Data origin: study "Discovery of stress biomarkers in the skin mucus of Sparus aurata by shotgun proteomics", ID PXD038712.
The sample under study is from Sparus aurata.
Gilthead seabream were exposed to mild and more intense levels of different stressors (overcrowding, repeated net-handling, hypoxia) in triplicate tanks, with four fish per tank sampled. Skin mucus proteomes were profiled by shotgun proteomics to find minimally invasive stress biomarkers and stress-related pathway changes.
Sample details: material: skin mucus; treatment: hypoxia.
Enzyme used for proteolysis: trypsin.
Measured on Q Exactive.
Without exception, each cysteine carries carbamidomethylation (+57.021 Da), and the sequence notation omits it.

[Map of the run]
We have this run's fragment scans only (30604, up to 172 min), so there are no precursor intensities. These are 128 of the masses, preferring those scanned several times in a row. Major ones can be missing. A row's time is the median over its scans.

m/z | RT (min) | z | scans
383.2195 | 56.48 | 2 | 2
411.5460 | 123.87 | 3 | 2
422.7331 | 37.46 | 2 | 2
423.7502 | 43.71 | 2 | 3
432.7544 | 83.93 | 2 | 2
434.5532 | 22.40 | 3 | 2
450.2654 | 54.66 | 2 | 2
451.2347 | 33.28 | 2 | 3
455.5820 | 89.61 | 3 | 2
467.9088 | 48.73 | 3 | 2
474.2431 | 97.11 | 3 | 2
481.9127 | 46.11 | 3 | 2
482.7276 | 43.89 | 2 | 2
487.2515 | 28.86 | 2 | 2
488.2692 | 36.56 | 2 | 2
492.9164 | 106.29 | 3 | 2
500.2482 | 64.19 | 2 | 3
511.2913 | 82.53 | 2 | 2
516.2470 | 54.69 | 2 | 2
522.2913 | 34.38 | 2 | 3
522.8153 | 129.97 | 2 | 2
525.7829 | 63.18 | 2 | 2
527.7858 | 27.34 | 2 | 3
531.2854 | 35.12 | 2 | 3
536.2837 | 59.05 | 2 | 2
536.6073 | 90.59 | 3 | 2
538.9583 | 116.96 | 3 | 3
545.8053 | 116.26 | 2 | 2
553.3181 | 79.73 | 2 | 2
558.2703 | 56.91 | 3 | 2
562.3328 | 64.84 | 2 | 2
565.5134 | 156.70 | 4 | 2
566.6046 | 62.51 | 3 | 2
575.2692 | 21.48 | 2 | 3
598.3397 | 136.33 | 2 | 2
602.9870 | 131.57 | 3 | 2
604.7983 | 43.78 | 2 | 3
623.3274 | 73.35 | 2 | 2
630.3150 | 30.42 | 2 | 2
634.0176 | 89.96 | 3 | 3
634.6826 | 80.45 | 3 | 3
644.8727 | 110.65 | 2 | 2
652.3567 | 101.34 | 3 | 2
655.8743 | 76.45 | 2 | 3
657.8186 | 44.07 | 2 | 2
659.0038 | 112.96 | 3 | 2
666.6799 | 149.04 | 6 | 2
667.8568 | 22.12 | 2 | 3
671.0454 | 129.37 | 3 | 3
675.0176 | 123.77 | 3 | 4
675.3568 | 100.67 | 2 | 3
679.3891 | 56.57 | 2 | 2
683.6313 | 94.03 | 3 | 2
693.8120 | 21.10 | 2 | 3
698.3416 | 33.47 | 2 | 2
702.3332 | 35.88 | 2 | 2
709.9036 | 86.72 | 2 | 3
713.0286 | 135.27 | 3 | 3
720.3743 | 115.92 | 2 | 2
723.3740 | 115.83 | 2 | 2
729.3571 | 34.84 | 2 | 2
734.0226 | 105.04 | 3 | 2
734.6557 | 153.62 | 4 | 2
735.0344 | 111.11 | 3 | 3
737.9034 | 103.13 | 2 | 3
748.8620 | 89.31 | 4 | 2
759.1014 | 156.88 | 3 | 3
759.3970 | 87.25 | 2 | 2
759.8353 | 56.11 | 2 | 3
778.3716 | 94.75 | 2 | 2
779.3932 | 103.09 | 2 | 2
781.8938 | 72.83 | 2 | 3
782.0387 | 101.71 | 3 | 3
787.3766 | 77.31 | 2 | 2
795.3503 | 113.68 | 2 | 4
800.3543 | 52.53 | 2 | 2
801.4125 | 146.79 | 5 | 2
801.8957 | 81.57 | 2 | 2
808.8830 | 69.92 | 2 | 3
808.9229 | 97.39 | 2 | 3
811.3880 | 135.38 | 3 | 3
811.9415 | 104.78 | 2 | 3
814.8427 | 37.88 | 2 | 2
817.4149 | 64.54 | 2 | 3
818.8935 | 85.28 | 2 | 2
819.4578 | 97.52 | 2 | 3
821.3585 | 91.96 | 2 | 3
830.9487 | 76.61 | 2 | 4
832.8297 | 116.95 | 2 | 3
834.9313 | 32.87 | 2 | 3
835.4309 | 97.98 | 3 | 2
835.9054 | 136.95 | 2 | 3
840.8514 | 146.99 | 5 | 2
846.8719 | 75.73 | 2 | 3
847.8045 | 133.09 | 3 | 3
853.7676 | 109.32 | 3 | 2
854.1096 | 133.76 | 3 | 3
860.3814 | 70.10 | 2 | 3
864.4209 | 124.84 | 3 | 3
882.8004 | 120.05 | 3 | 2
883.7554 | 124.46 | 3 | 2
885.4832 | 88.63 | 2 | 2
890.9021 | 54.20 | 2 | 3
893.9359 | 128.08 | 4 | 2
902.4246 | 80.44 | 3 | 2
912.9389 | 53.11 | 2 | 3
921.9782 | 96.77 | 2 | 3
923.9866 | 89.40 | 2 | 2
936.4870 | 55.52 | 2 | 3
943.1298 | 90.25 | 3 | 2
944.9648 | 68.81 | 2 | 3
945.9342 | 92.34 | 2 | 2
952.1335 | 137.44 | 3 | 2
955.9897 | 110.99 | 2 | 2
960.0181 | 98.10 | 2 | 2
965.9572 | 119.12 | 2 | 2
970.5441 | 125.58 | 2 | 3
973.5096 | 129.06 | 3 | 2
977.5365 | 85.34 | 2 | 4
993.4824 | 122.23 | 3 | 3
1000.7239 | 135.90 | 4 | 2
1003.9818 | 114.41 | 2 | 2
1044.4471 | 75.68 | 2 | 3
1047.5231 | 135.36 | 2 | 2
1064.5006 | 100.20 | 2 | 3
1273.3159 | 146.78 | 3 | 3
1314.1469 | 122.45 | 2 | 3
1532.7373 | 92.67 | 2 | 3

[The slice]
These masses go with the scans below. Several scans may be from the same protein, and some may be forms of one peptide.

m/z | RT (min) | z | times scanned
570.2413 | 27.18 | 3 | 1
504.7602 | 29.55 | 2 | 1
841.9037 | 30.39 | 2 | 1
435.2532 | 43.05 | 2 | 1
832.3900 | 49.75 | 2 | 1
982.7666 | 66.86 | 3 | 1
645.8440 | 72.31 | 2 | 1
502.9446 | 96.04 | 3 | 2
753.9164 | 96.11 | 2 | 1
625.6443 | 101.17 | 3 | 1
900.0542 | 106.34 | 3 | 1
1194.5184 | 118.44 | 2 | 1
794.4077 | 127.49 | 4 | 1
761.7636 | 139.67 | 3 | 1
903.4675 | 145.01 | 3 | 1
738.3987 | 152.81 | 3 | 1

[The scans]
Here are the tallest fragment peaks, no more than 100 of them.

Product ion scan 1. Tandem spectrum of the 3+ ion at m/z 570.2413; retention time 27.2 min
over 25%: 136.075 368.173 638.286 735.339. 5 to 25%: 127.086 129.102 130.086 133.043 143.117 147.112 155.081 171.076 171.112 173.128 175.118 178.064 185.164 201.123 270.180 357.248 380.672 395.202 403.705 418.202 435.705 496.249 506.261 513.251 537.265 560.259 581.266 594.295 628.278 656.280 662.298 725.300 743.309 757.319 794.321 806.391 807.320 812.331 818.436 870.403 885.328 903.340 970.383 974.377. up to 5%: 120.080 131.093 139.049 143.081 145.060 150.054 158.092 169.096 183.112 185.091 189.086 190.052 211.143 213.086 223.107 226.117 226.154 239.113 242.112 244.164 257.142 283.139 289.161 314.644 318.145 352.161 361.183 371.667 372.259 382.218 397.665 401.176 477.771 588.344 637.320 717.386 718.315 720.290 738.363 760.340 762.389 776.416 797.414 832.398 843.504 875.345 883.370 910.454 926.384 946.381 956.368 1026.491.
Peptide candidates:
  GSIHTCSCAPGYGGER	high
Explained peaks:
735.34 y7+
638.29 y6+
368.17 y7++
136.08 immonium Y
581.27 y5+
418.20 y4+
175.12 y1+
133.04 immonium C(cam)
155.08 int. PG
201.12 int. SI
974.38 b9+
395.20 b4+
496.25 b5+
903.34 b8+
725.30 b7-H2O+
885.33 b8-H2O+
127.09 int. PG-CO
173.13 int. SI-CO
656.28 b6+
743.31 b7+
718.32 y7-NH3+
946.38 a9+
169.10 int. AP
183.11 int. SI-H2O
956.37 b9-H2O+
226.12 int. APG
239.11 int. HT
158.09 y1-NH3+
318.15 int. PGY
401.18 y4-NH3+
361.18 y3+
145.06 b2+
875.35 a8+
Probably mixed in: LGVIEDHSNR [z=2] - b2+ 171.11, b3+ 270.18, y2+ 289.16, y4+ 513.25, y5+ 628.28, y6+ 757.32, y7+ 870.40, y9+ 1026.49

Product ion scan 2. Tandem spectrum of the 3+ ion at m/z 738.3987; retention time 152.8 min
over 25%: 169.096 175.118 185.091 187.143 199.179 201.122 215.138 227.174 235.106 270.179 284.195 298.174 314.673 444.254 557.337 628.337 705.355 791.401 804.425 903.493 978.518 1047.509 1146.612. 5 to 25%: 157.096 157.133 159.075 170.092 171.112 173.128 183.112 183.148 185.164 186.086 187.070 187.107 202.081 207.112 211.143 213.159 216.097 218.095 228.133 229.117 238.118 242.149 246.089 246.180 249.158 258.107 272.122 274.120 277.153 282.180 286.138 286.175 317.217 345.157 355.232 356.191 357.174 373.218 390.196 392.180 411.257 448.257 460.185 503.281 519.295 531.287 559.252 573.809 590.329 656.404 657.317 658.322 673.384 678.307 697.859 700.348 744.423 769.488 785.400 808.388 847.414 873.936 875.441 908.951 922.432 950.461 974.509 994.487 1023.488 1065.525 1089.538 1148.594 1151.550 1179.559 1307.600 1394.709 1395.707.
Peptide candidates:
  (ac)-AAIINSNLDIPASFAGILNEK	fairly high
Explained peaks:
298.17 b3+
1146.61 y11+
270.18 a3+
978.52 y9+
185.09 b2+
673.38 y6+
503.28 y4+
411.26 b4+
744.42 y7+
390.20 y3+
573.81 y11++
157.10 a2+
Probably mixed in: IIGVDSDFFANMVVDAAMAVK [z=3] - b2+ 227.17, y2+ 246.18, b3+ 284.20, y3+ 317.22, y4+ 448.26, y5+ 519.30, y6+ 590.33, b7+ 700.35, y7+ 705.36, y8+ 804.43, b8+ 847.41, y9+ 903.49, b9+ 994.49, b10+ 1065.53, b11+ 1179.56

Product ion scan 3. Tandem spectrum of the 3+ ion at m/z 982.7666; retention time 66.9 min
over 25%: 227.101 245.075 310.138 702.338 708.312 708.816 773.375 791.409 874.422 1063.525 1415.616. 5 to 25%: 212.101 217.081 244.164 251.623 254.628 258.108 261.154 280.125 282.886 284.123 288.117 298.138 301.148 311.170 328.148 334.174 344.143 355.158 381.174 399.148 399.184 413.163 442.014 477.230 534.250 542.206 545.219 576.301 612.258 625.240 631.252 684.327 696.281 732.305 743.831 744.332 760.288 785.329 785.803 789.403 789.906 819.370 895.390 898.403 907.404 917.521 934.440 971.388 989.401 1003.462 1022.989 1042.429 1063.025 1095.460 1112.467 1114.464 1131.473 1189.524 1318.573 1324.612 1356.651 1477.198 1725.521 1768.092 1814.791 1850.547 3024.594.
Peptide candidates: unknown

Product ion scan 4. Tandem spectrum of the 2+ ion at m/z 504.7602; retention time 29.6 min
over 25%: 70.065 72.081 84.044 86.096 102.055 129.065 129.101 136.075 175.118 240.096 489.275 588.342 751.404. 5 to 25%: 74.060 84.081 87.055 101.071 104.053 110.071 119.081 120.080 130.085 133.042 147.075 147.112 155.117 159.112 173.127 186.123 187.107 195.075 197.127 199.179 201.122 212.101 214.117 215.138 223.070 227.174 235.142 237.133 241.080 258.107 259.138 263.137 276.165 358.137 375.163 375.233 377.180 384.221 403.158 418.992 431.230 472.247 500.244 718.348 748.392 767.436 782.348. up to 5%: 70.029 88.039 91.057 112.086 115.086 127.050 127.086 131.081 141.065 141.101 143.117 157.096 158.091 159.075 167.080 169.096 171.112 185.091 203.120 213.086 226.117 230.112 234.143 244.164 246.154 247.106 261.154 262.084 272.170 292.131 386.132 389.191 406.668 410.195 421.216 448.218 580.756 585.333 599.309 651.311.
Peptide candidates:
  EQYVNVTR	high
Explained peaks:
136.08 immonium Y
489.28 y4+
72.08 immonium V
751.40 y6+
240.10 b2-H2O+
84.04 immonium E-H2O
588.34 y5+
102.06 a1+
175.12 y1+
403.16 b3-H2O+
258.11 b2+
276.17 y2+
235.14 int. YV-CO
375.23 y3+
101.07 immonium Q
472.25 y4-NH3+
241.08 b2-NH3+
173.13 int. VT-CO
87.06 immonium N
74.06 immonium T
259.14 y2-NH3+
431.23 y7-H2O++
377.18 int. YVN
214.12 int. VN
186.12 int. VN-CO
263.14 int. YV
201.12 int. VT
158.09 y1-NH3+
112.09 immonium R-NH3
230.11 a2+

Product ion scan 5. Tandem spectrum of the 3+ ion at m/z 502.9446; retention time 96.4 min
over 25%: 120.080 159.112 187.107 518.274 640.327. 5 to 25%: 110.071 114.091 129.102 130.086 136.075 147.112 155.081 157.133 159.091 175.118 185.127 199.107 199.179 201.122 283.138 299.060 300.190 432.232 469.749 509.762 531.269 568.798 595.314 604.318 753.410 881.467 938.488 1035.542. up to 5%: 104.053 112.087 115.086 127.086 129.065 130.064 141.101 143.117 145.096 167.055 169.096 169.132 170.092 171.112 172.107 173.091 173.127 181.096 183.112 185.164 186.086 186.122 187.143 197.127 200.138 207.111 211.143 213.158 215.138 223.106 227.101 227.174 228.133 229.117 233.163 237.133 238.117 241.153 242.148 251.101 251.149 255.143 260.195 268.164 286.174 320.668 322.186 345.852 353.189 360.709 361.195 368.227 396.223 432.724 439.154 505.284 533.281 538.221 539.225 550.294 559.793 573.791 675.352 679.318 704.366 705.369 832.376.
Peptide candidates:
  SVLATPGQLHAAWR	high
Explained peaks:
159.11 a2+
518.27 y9++
187.11 b2+
640.33 y5+
1035.54 y9+
110.07 immonium H
175.12 y1+
185.13 int. LA
283.14 int. PGQ
568.80 y10++
753.41 y6+
157.13 int. LA-CO
469.75 y8++
938.49 y8+
432.23 y3+
300.19 b3+
199.11 int. TP
509.76 y9-NH3++
155.08 int. PG
881.47 y7+
595.31 y11-H2O++
604.32 y11++
159.09 immonium W
173.09 int. AT
286.17 int. LAT
171.11 int. TP-CO
559.79 y10-H2O++
145.10 int. AT-CO
127.09 int. PG-CO
181.10 int. TP-H2O
533.28 int. PGQLH
320.67 y5++
268.16 int. LAT-H2O
185.16 int. VL-CO
396.22 int. PGQL
432.72 y7-NH3++
186.09 int. GQ
169.10 b2-H2O+
361.20 y2+
322.19 int. LHA
213.16 int. VL
251.15 int. LH
242.15 int. QL
112.09 immonium R-NH3

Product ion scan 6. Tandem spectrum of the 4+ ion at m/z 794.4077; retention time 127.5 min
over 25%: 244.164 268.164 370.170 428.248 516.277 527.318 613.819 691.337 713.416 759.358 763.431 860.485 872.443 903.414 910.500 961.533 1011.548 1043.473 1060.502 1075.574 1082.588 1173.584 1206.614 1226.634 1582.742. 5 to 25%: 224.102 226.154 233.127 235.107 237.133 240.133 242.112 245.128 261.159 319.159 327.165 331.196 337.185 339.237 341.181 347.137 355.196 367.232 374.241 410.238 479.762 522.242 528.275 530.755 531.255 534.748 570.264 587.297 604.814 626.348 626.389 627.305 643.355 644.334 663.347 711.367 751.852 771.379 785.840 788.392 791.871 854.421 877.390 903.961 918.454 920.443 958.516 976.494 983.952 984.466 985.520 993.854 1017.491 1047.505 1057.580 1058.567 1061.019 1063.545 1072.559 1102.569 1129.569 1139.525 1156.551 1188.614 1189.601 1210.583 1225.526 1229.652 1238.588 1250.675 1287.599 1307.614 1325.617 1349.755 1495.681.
Peptide candidates:
  ISNAHTIGCNAVSWAPAVVPGSLIDQPSGQK	fairly high
Explained peaks:
1226.63 y12+
268.16 int. PAV
759.36 y7+
516.28 y5+
613.82 y12++
872.44 y8+
370.17 int. QPSG
1582.74 b15+
627.31 y6-NH3+
570.26 b11++
242.11 int. PGS
1129.57 y11+
367.23 int. PAVV
1139.53 b11+
528.28 y10-NH3++
644.33 y6+
1102.57 y22-NH3++
1238.59 b12+
1325.62 b13+
355.20 int. PGSL
224.10 int. PGS-H2O
663.35 y13++
1307.61 b13-H2O+
791.87 b15++
240.13 int. APA
1072.56 y10+
341.18 int. VPGS
1210.58 y24-H2O++
985.52 y9+
854.42 y8-H2O+
534.75 b10++
604.81 y12-H2O++

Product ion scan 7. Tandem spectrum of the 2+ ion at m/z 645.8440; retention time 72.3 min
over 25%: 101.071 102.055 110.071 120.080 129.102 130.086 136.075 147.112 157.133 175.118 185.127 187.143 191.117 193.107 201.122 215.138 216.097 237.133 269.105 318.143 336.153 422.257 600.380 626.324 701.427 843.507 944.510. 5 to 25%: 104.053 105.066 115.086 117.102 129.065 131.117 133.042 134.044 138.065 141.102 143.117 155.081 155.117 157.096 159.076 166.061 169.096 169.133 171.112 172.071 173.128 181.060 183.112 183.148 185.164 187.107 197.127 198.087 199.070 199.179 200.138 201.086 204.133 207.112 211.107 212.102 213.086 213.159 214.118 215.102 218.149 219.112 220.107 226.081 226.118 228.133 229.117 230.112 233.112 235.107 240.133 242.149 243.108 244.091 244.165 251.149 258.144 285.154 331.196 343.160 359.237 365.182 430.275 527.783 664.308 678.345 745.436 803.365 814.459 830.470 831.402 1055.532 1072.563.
Peptide candidates:
  AFQNETGIAALR	high
Explained peaks:
120.08 immonium F
101.07 immonium Q
175.12 y1+
944.51 y9+
701.43 y7+
102.06 immonium E
191.12 a2+
600.38 y6+
527.78 y10-H2O++
830.47 y8+
430.28 y4+
219.11 b2+
359.24 y3+
1072.56 y10+

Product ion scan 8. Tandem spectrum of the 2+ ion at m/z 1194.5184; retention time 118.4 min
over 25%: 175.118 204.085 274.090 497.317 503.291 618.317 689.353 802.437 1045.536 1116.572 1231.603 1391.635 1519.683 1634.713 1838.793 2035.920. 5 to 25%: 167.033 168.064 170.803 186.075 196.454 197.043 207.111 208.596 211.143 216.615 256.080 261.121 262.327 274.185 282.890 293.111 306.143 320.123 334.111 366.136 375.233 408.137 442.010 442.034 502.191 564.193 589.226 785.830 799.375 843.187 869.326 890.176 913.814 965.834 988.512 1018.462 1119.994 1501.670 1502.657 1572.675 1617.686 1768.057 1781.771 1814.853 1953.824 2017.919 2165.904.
Peptide candidates:
  AAYEDGFDQCDAGWIADQTVR	high
Explained peaks:
689.35 y6+
802.44 y7+
503.29 y4+
1634.71 y14+
1045.54 y9+
1391.64 y12+
1116.57 y10+
618.32 y5+
1519.68 y13+
1231.60 y11+
1838.79 y16+
175.12 y1+
1953.82 y17+
988.51 y8+
320.12 int. DGF
1502.66 y13-NH3+
306.14 b3+
375.23 y3+
408.14 int. YED
293.11 int. YE
869.33 b8+
1501.67 y13-H2O+
1617.69 y14-NH3+
1781.77 y15+
274.19 y2+
589.23 b6-H2O+

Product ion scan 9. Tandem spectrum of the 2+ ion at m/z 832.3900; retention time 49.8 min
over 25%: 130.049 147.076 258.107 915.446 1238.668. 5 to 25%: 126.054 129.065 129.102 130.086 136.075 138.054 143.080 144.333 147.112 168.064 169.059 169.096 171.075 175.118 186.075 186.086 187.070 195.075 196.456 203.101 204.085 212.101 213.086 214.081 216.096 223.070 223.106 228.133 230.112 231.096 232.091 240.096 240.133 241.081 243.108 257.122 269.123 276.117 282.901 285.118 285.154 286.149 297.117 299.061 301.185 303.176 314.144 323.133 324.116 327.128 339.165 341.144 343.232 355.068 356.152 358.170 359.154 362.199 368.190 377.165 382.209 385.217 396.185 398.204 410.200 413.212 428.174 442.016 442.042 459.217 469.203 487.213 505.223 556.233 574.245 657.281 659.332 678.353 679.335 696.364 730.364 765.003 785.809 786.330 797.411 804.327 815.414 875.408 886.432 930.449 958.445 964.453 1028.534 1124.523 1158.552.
Peptide candidates:
  GQGAVSTITDTQQTEQ	high
Explained peaks:
147.08 y1+
130.05 y1-NH3+
258.11 y2-H2O+
186.09 b2+
314.14 b4+
243.11 b3+
396.19 b5-NH3+
359.15 y3-H2O+
228.13 int. GAV
276.12 y2+
505.22 y4+
129.07 y1-H2O+
413.21 b5+
297.12 b4-NH3+
487.21 y4-H2O+
358.17 int. TQQ
257.12 int. QGA
169.06 b2-NH3+
377.17 y3+
286.15 a4+
930.45 b10+
696.36 b8-H2O+
797.41 b9-H2O+
815.41 b9+
385.22 a5+
459.22 int. TQQT

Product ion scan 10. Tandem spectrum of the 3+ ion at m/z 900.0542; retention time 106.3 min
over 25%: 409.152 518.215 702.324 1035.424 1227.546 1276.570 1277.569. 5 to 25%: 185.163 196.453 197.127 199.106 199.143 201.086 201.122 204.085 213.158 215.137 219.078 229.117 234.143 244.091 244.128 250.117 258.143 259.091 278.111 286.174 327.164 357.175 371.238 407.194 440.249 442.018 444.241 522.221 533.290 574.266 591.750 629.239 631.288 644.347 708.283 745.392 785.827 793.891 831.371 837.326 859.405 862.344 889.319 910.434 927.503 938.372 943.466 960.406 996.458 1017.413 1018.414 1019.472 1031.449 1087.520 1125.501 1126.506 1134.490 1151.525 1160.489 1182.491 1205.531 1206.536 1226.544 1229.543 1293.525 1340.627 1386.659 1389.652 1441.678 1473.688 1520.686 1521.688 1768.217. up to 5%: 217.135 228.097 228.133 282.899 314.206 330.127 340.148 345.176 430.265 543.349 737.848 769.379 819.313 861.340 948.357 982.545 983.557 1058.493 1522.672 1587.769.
Peptide candidates:
  VVSSAEEEEAELDQFPTEGEDMEK	high
Explained peaks:
1035.42 y9+
518.22 y9++
702.32 b7+
1182.49 y10+
1160.49 b11+
708.28 y6+
199.14 b2+
444.24 b5+
837.33 y7+
938.37 y8+
1031.45 b10+
629.24 int. PTEGED
960.41 b9+
357.18 int. LDQ
522.22 y4+
591.75 y10++
258.14 y2-H2O+
1017.41 y9-H2O+
1293.53 y11-NH3+
831.37 b8+
407.19 y3+
286.17 b3+
330.13 int. AEE
819.31 y7-H2O+
345.18 int. VSSA

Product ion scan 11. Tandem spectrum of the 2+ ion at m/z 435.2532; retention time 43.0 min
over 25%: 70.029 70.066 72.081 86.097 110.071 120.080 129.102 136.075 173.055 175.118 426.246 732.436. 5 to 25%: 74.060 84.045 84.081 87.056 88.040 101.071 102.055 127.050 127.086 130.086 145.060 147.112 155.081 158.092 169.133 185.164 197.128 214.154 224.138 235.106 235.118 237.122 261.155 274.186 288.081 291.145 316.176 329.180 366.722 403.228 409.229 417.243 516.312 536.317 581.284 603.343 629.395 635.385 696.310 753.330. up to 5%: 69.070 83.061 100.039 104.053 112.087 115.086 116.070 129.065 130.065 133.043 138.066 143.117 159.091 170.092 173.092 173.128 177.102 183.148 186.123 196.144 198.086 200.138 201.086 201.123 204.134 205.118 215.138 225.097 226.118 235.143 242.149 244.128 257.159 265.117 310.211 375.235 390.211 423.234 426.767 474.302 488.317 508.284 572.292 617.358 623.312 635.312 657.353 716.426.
Peptide candidates:
  HPVITFR	fairly high
Explained peaks:
110.07 immonium H
86.10 immonium L/I
70.07 immonium P
120.08 immonium F
72.08 immonium V
175.12 y1+
426.25 prec-H2O++
732.44 y6+
197.13 int. PV
169.13 int. PV-CO
536.32 y4+
235.12 b2+
74.06 immonium T
635.39 y5+
366.72 y6++
158.09 y1-NH3+
316.18 b3-H2O+
224.14 b4++
423.23 y3+
215.14 int. IT
112.09 immonium R-NH3
310.21 int. PVI

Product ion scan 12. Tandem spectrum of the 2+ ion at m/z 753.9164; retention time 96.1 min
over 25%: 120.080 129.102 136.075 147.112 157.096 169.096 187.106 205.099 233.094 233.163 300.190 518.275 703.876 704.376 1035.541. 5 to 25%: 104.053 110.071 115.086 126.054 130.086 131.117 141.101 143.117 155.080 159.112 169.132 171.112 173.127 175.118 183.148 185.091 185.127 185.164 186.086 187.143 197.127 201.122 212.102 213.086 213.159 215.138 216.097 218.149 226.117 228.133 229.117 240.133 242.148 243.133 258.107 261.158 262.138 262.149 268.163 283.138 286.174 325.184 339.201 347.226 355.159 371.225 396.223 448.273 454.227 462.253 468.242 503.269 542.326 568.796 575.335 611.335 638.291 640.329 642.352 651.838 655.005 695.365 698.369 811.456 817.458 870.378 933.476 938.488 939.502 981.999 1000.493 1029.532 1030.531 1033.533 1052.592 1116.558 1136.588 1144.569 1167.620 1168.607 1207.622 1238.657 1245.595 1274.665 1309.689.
Same neutral mass as scan 5, in a different charge state and at about the same time. The peaks in common include that scan's b2+, b3+, y1+, y5+, y8+, y9+, y9++ and y10++.
Peptide candidates:
  SVLATPGQLHAAWR	fairly high
Explained peaks:
1035.54 y9+
187.11 b2+
518.28 y9++
300.19 b3+
169.10 b2-H2O+
110.07 immonium H
159.11 a2+
175.12 y1+
1136.59 y10+
1207.62 y11+
640.33 y5+
283.14 int. PGQ
371.23 b4+
503.27 y4+
568.80 y10++
938.49 y8+
286.17 int. LAT
396.22 int. PGQL
Probably mixed in: VPAADLQLSYTSLK [z=2] - y1+ 147.11, b2+ 197.13, b3+ 268.16, b4+ 339.20, y3+ 347.23, y4+ 448.27, b5+ 454.23, y5+ 611.34, b7+ 695.37, y6+ 698.37, y7+ 811.46, y8+ 939.50, y9+ 1052.59, y10+ 1167.62, y11+ 1238.66, y12+ 1309.69

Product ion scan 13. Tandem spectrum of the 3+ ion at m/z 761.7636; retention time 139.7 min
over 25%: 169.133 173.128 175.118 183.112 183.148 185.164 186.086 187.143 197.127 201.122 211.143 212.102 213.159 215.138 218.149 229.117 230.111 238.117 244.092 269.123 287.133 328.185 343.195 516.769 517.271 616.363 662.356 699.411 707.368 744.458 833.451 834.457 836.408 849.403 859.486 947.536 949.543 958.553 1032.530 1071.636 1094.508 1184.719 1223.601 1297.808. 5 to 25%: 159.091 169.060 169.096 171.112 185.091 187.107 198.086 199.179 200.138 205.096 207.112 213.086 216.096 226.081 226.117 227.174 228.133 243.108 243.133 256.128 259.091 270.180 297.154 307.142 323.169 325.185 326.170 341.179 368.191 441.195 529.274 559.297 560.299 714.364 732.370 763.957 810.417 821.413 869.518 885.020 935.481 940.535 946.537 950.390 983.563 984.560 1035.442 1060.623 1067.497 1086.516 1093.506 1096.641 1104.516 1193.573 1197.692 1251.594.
Peptide candidates:
  ANTVEELTQIIIVDKPGTLTK	high
Explained peaks:
1184.72 y11+
1071.64 y10+
616.36 y6+
186.09 b2+
269.12 b3-H2O+
958.55 y9+
287.13 b3+
328.19 int. IVD
949.54 y17++
238.12 int. PGT-H2O
859.49 y8+
744.46 y7+
343.20 int. LTQ
1297.81 y12+
834.46 b15++
256.13 int. PGT
169.06 b2-NH3+
325.19 int. LTQ-H2O
368.19 b4-H2O+
763.96 y14++
341.18 int. DKP
885.02 y16++
940.54 y9-H2O+

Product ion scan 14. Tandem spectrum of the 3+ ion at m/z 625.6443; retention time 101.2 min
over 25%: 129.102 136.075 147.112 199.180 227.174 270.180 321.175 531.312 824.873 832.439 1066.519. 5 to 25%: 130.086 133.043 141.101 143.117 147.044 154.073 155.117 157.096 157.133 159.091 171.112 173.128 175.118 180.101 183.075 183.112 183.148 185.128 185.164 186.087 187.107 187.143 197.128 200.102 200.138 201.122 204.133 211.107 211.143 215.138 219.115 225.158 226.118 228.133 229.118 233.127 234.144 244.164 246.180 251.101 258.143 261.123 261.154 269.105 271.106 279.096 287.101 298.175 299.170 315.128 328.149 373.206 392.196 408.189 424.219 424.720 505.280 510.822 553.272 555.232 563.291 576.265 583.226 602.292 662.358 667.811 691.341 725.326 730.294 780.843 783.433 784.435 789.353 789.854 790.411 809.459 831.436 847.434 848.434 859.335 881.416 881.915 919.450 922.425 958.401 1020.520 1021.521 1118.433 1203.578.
Peptide candidates:
  LLAQDMHFEVCPISSK	high
Explained peaks:
199.18 a2+
129.10 y1-H2O+
824.87 y14++
147.11 y1+
321.18 y3+
227.17 b2+
1066.52 y9+
531.31 y5+
130.09 y1-NH3+
691.34 y6+
602.29 y10++
234.14 y2+
315.13 int. AQD
881.92 y15++ iso1
919.45 y8+
780.84 y13-NH3++
1203.58 y10+
881.42 y15++
133.04 immonium C(cam)
667.81 y11++
789.85 y13++ iso1
790.41 y7+
789.35 y13++
298.18 int. PIS
725.33 y12++

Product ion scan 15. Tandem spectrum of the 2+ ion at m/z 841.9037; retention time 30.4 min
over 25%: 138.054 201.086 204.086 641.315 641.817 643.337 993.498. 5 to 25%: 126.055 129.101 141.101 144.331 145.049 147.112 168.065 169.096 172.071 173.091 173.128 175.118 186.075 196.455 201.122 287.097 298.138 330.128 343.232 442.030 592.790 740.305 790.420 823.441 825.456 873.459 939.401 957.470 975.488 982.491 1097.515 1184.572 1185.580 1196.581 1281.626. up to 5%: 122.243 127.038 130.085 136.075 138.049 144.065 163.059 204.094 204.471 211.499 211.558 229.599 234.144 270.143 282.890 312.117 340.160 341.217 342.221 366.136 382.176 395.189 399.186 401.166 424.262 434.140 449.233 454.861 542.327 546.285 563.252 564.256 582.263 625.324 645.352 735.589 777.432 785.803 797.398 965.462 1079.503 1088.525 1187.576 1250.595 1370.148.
Peptide candidates:
  SINGDVDPNQPPNTSK	high
Explained peaks:
643.34 y6+
982.49 y9+
173.13 a2+
1196.58 y11+
147.11 y1+
201.12 b2+
1097.52 y10+
129.10 y1-H2O+
298.14 b3-NH3+
1079.50 y10-H2O+
130.09 y1-NH3+
625.32 y6-H2O+
449.23 y4+
965.46 y9-NH3+
546.29 y5+
234.14 y2+

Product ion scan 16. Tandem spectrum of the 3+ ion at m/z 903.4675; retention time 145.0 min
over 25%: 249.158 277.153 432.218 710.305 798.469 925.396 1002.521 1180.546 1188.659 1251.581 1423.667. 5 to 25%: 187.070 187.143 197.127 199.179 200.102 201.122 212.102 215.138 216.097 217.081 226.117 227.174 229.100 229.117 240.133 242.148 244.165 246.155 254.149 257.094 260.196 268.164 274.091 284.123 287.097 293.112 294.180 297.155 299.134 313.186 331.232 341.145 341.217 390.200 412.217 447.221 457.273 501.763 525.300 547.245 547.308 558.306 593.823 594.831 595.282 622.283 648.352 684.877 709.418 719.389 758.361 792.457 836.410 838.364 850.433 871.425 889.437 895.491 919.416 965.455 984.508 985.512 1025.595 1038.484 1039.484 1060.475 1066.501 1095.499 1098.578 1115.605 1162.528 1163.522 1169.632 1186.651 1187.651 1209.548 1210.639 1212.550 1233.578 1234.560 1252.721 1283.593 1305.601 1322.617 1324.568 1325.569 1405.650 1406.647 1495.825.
Peptide candidates:
  YISNPNSIILAVTAANTDMATSEALK	high
Explained peaks:
249.16 a2+
277.15 b2+
1180.55 y11+
1251.58 y12+
1002.52 b9+
1423.67 y14+
965.46 y9+
889.44 b8+
1322.62 y13+
850.43 y8+
1066.50 y10+
648.35 y6+
719.39 y7+
1234.56 y12-NH3+
1163.52 y11-NH3+
1406.65 y14-NH3+
1233.58 y12-H2O+
331.23 y3+
547.31 y5+
871.43 b8-H2O+
1162.53 y11-H2O+
412.22 int. ISNP
1115.61 b10+
525.30 int. PNSII
260.20 y2+
1305.60 y13-NH3+
1405.65 y14-H2O+
1187.65 b11+ iso1
985.51 b9-H2O+ iso1
1186.65 b11+
984.51 b9-H2O+
1098.58 b10-NH3+
299.13 int. SNP

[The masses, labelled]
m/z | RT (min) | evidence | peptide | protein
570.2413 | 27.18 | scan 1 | GSIHTCSCAPGYGGER | Versican core protein (A0A671YAQ8)
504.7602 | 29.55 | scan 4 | EQYVNVTR | EEF1E1
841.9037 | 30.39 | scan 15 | SINGDVDPNQPPNTSK | ppp1r7
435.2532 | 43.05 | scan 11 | HPVITFR | ADA
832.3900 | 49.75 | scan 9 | GQGAVSTITDTQQTEQ | SEC13
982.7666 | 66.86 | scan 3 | unknown | -
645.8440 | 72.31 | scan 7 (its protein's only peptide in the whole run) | AFQNETGIAALR | TBC1D9B (rests on one peptide)
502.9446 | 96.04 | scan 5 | SVLATPGQLHAAWR | Versican core protein (A0A671YAQ8)
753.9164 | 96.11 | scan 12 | SVLATPGQLHAAWR | Versican core protein (A0A671YAQ8)
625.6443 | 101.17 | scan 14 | LLAQDMHFEVCPISSK | ADA
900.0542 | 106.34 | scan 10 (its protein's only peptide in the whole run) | VVSSAEEEEAELDQFPTEGEDMEK | PES1 (rests on one peptide)
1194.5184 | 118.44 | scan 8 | AAYEDGFDQCDAGWIADQTVR | Versican core protein (A0A671YAQ8)
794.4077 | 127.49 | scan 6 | ISNAHTIGCNAVSWAPAVVPGSLIDQPSGQK | SEC13
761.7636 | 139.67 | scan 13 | ANTVEELTQIIIVDKPGTLTK | ADA
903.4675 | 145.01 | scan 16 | YISNPNSIILAVTAANTDMATSEALK | DNM1L
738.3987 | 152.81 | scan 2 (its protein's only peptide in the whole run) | (ac)-AAIINSNLDIPASFAGILNEK | atxn10 (rests on one peptide)

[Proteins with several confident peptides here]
- Scans 1, 5, 8 and 12: 3 peptides of Versican core protein (A0A671YAQ8). These scans cover residues 183-203, 271-284 and 363-378 of its 632 residues.
- Scans 6 and 9: 2 peptides of Protein SEC13 homolog (SEC13, A0A671U550). These scans cover residues 145-175 and 305-320 of its 320 residues.
- Scans 11, 13 and 14: 3 peptides of Adenosine deaminase (ADA, A0A671UZQ4). These scans cover residues 113-133, 324-339 and 351-357 of its 432 residues.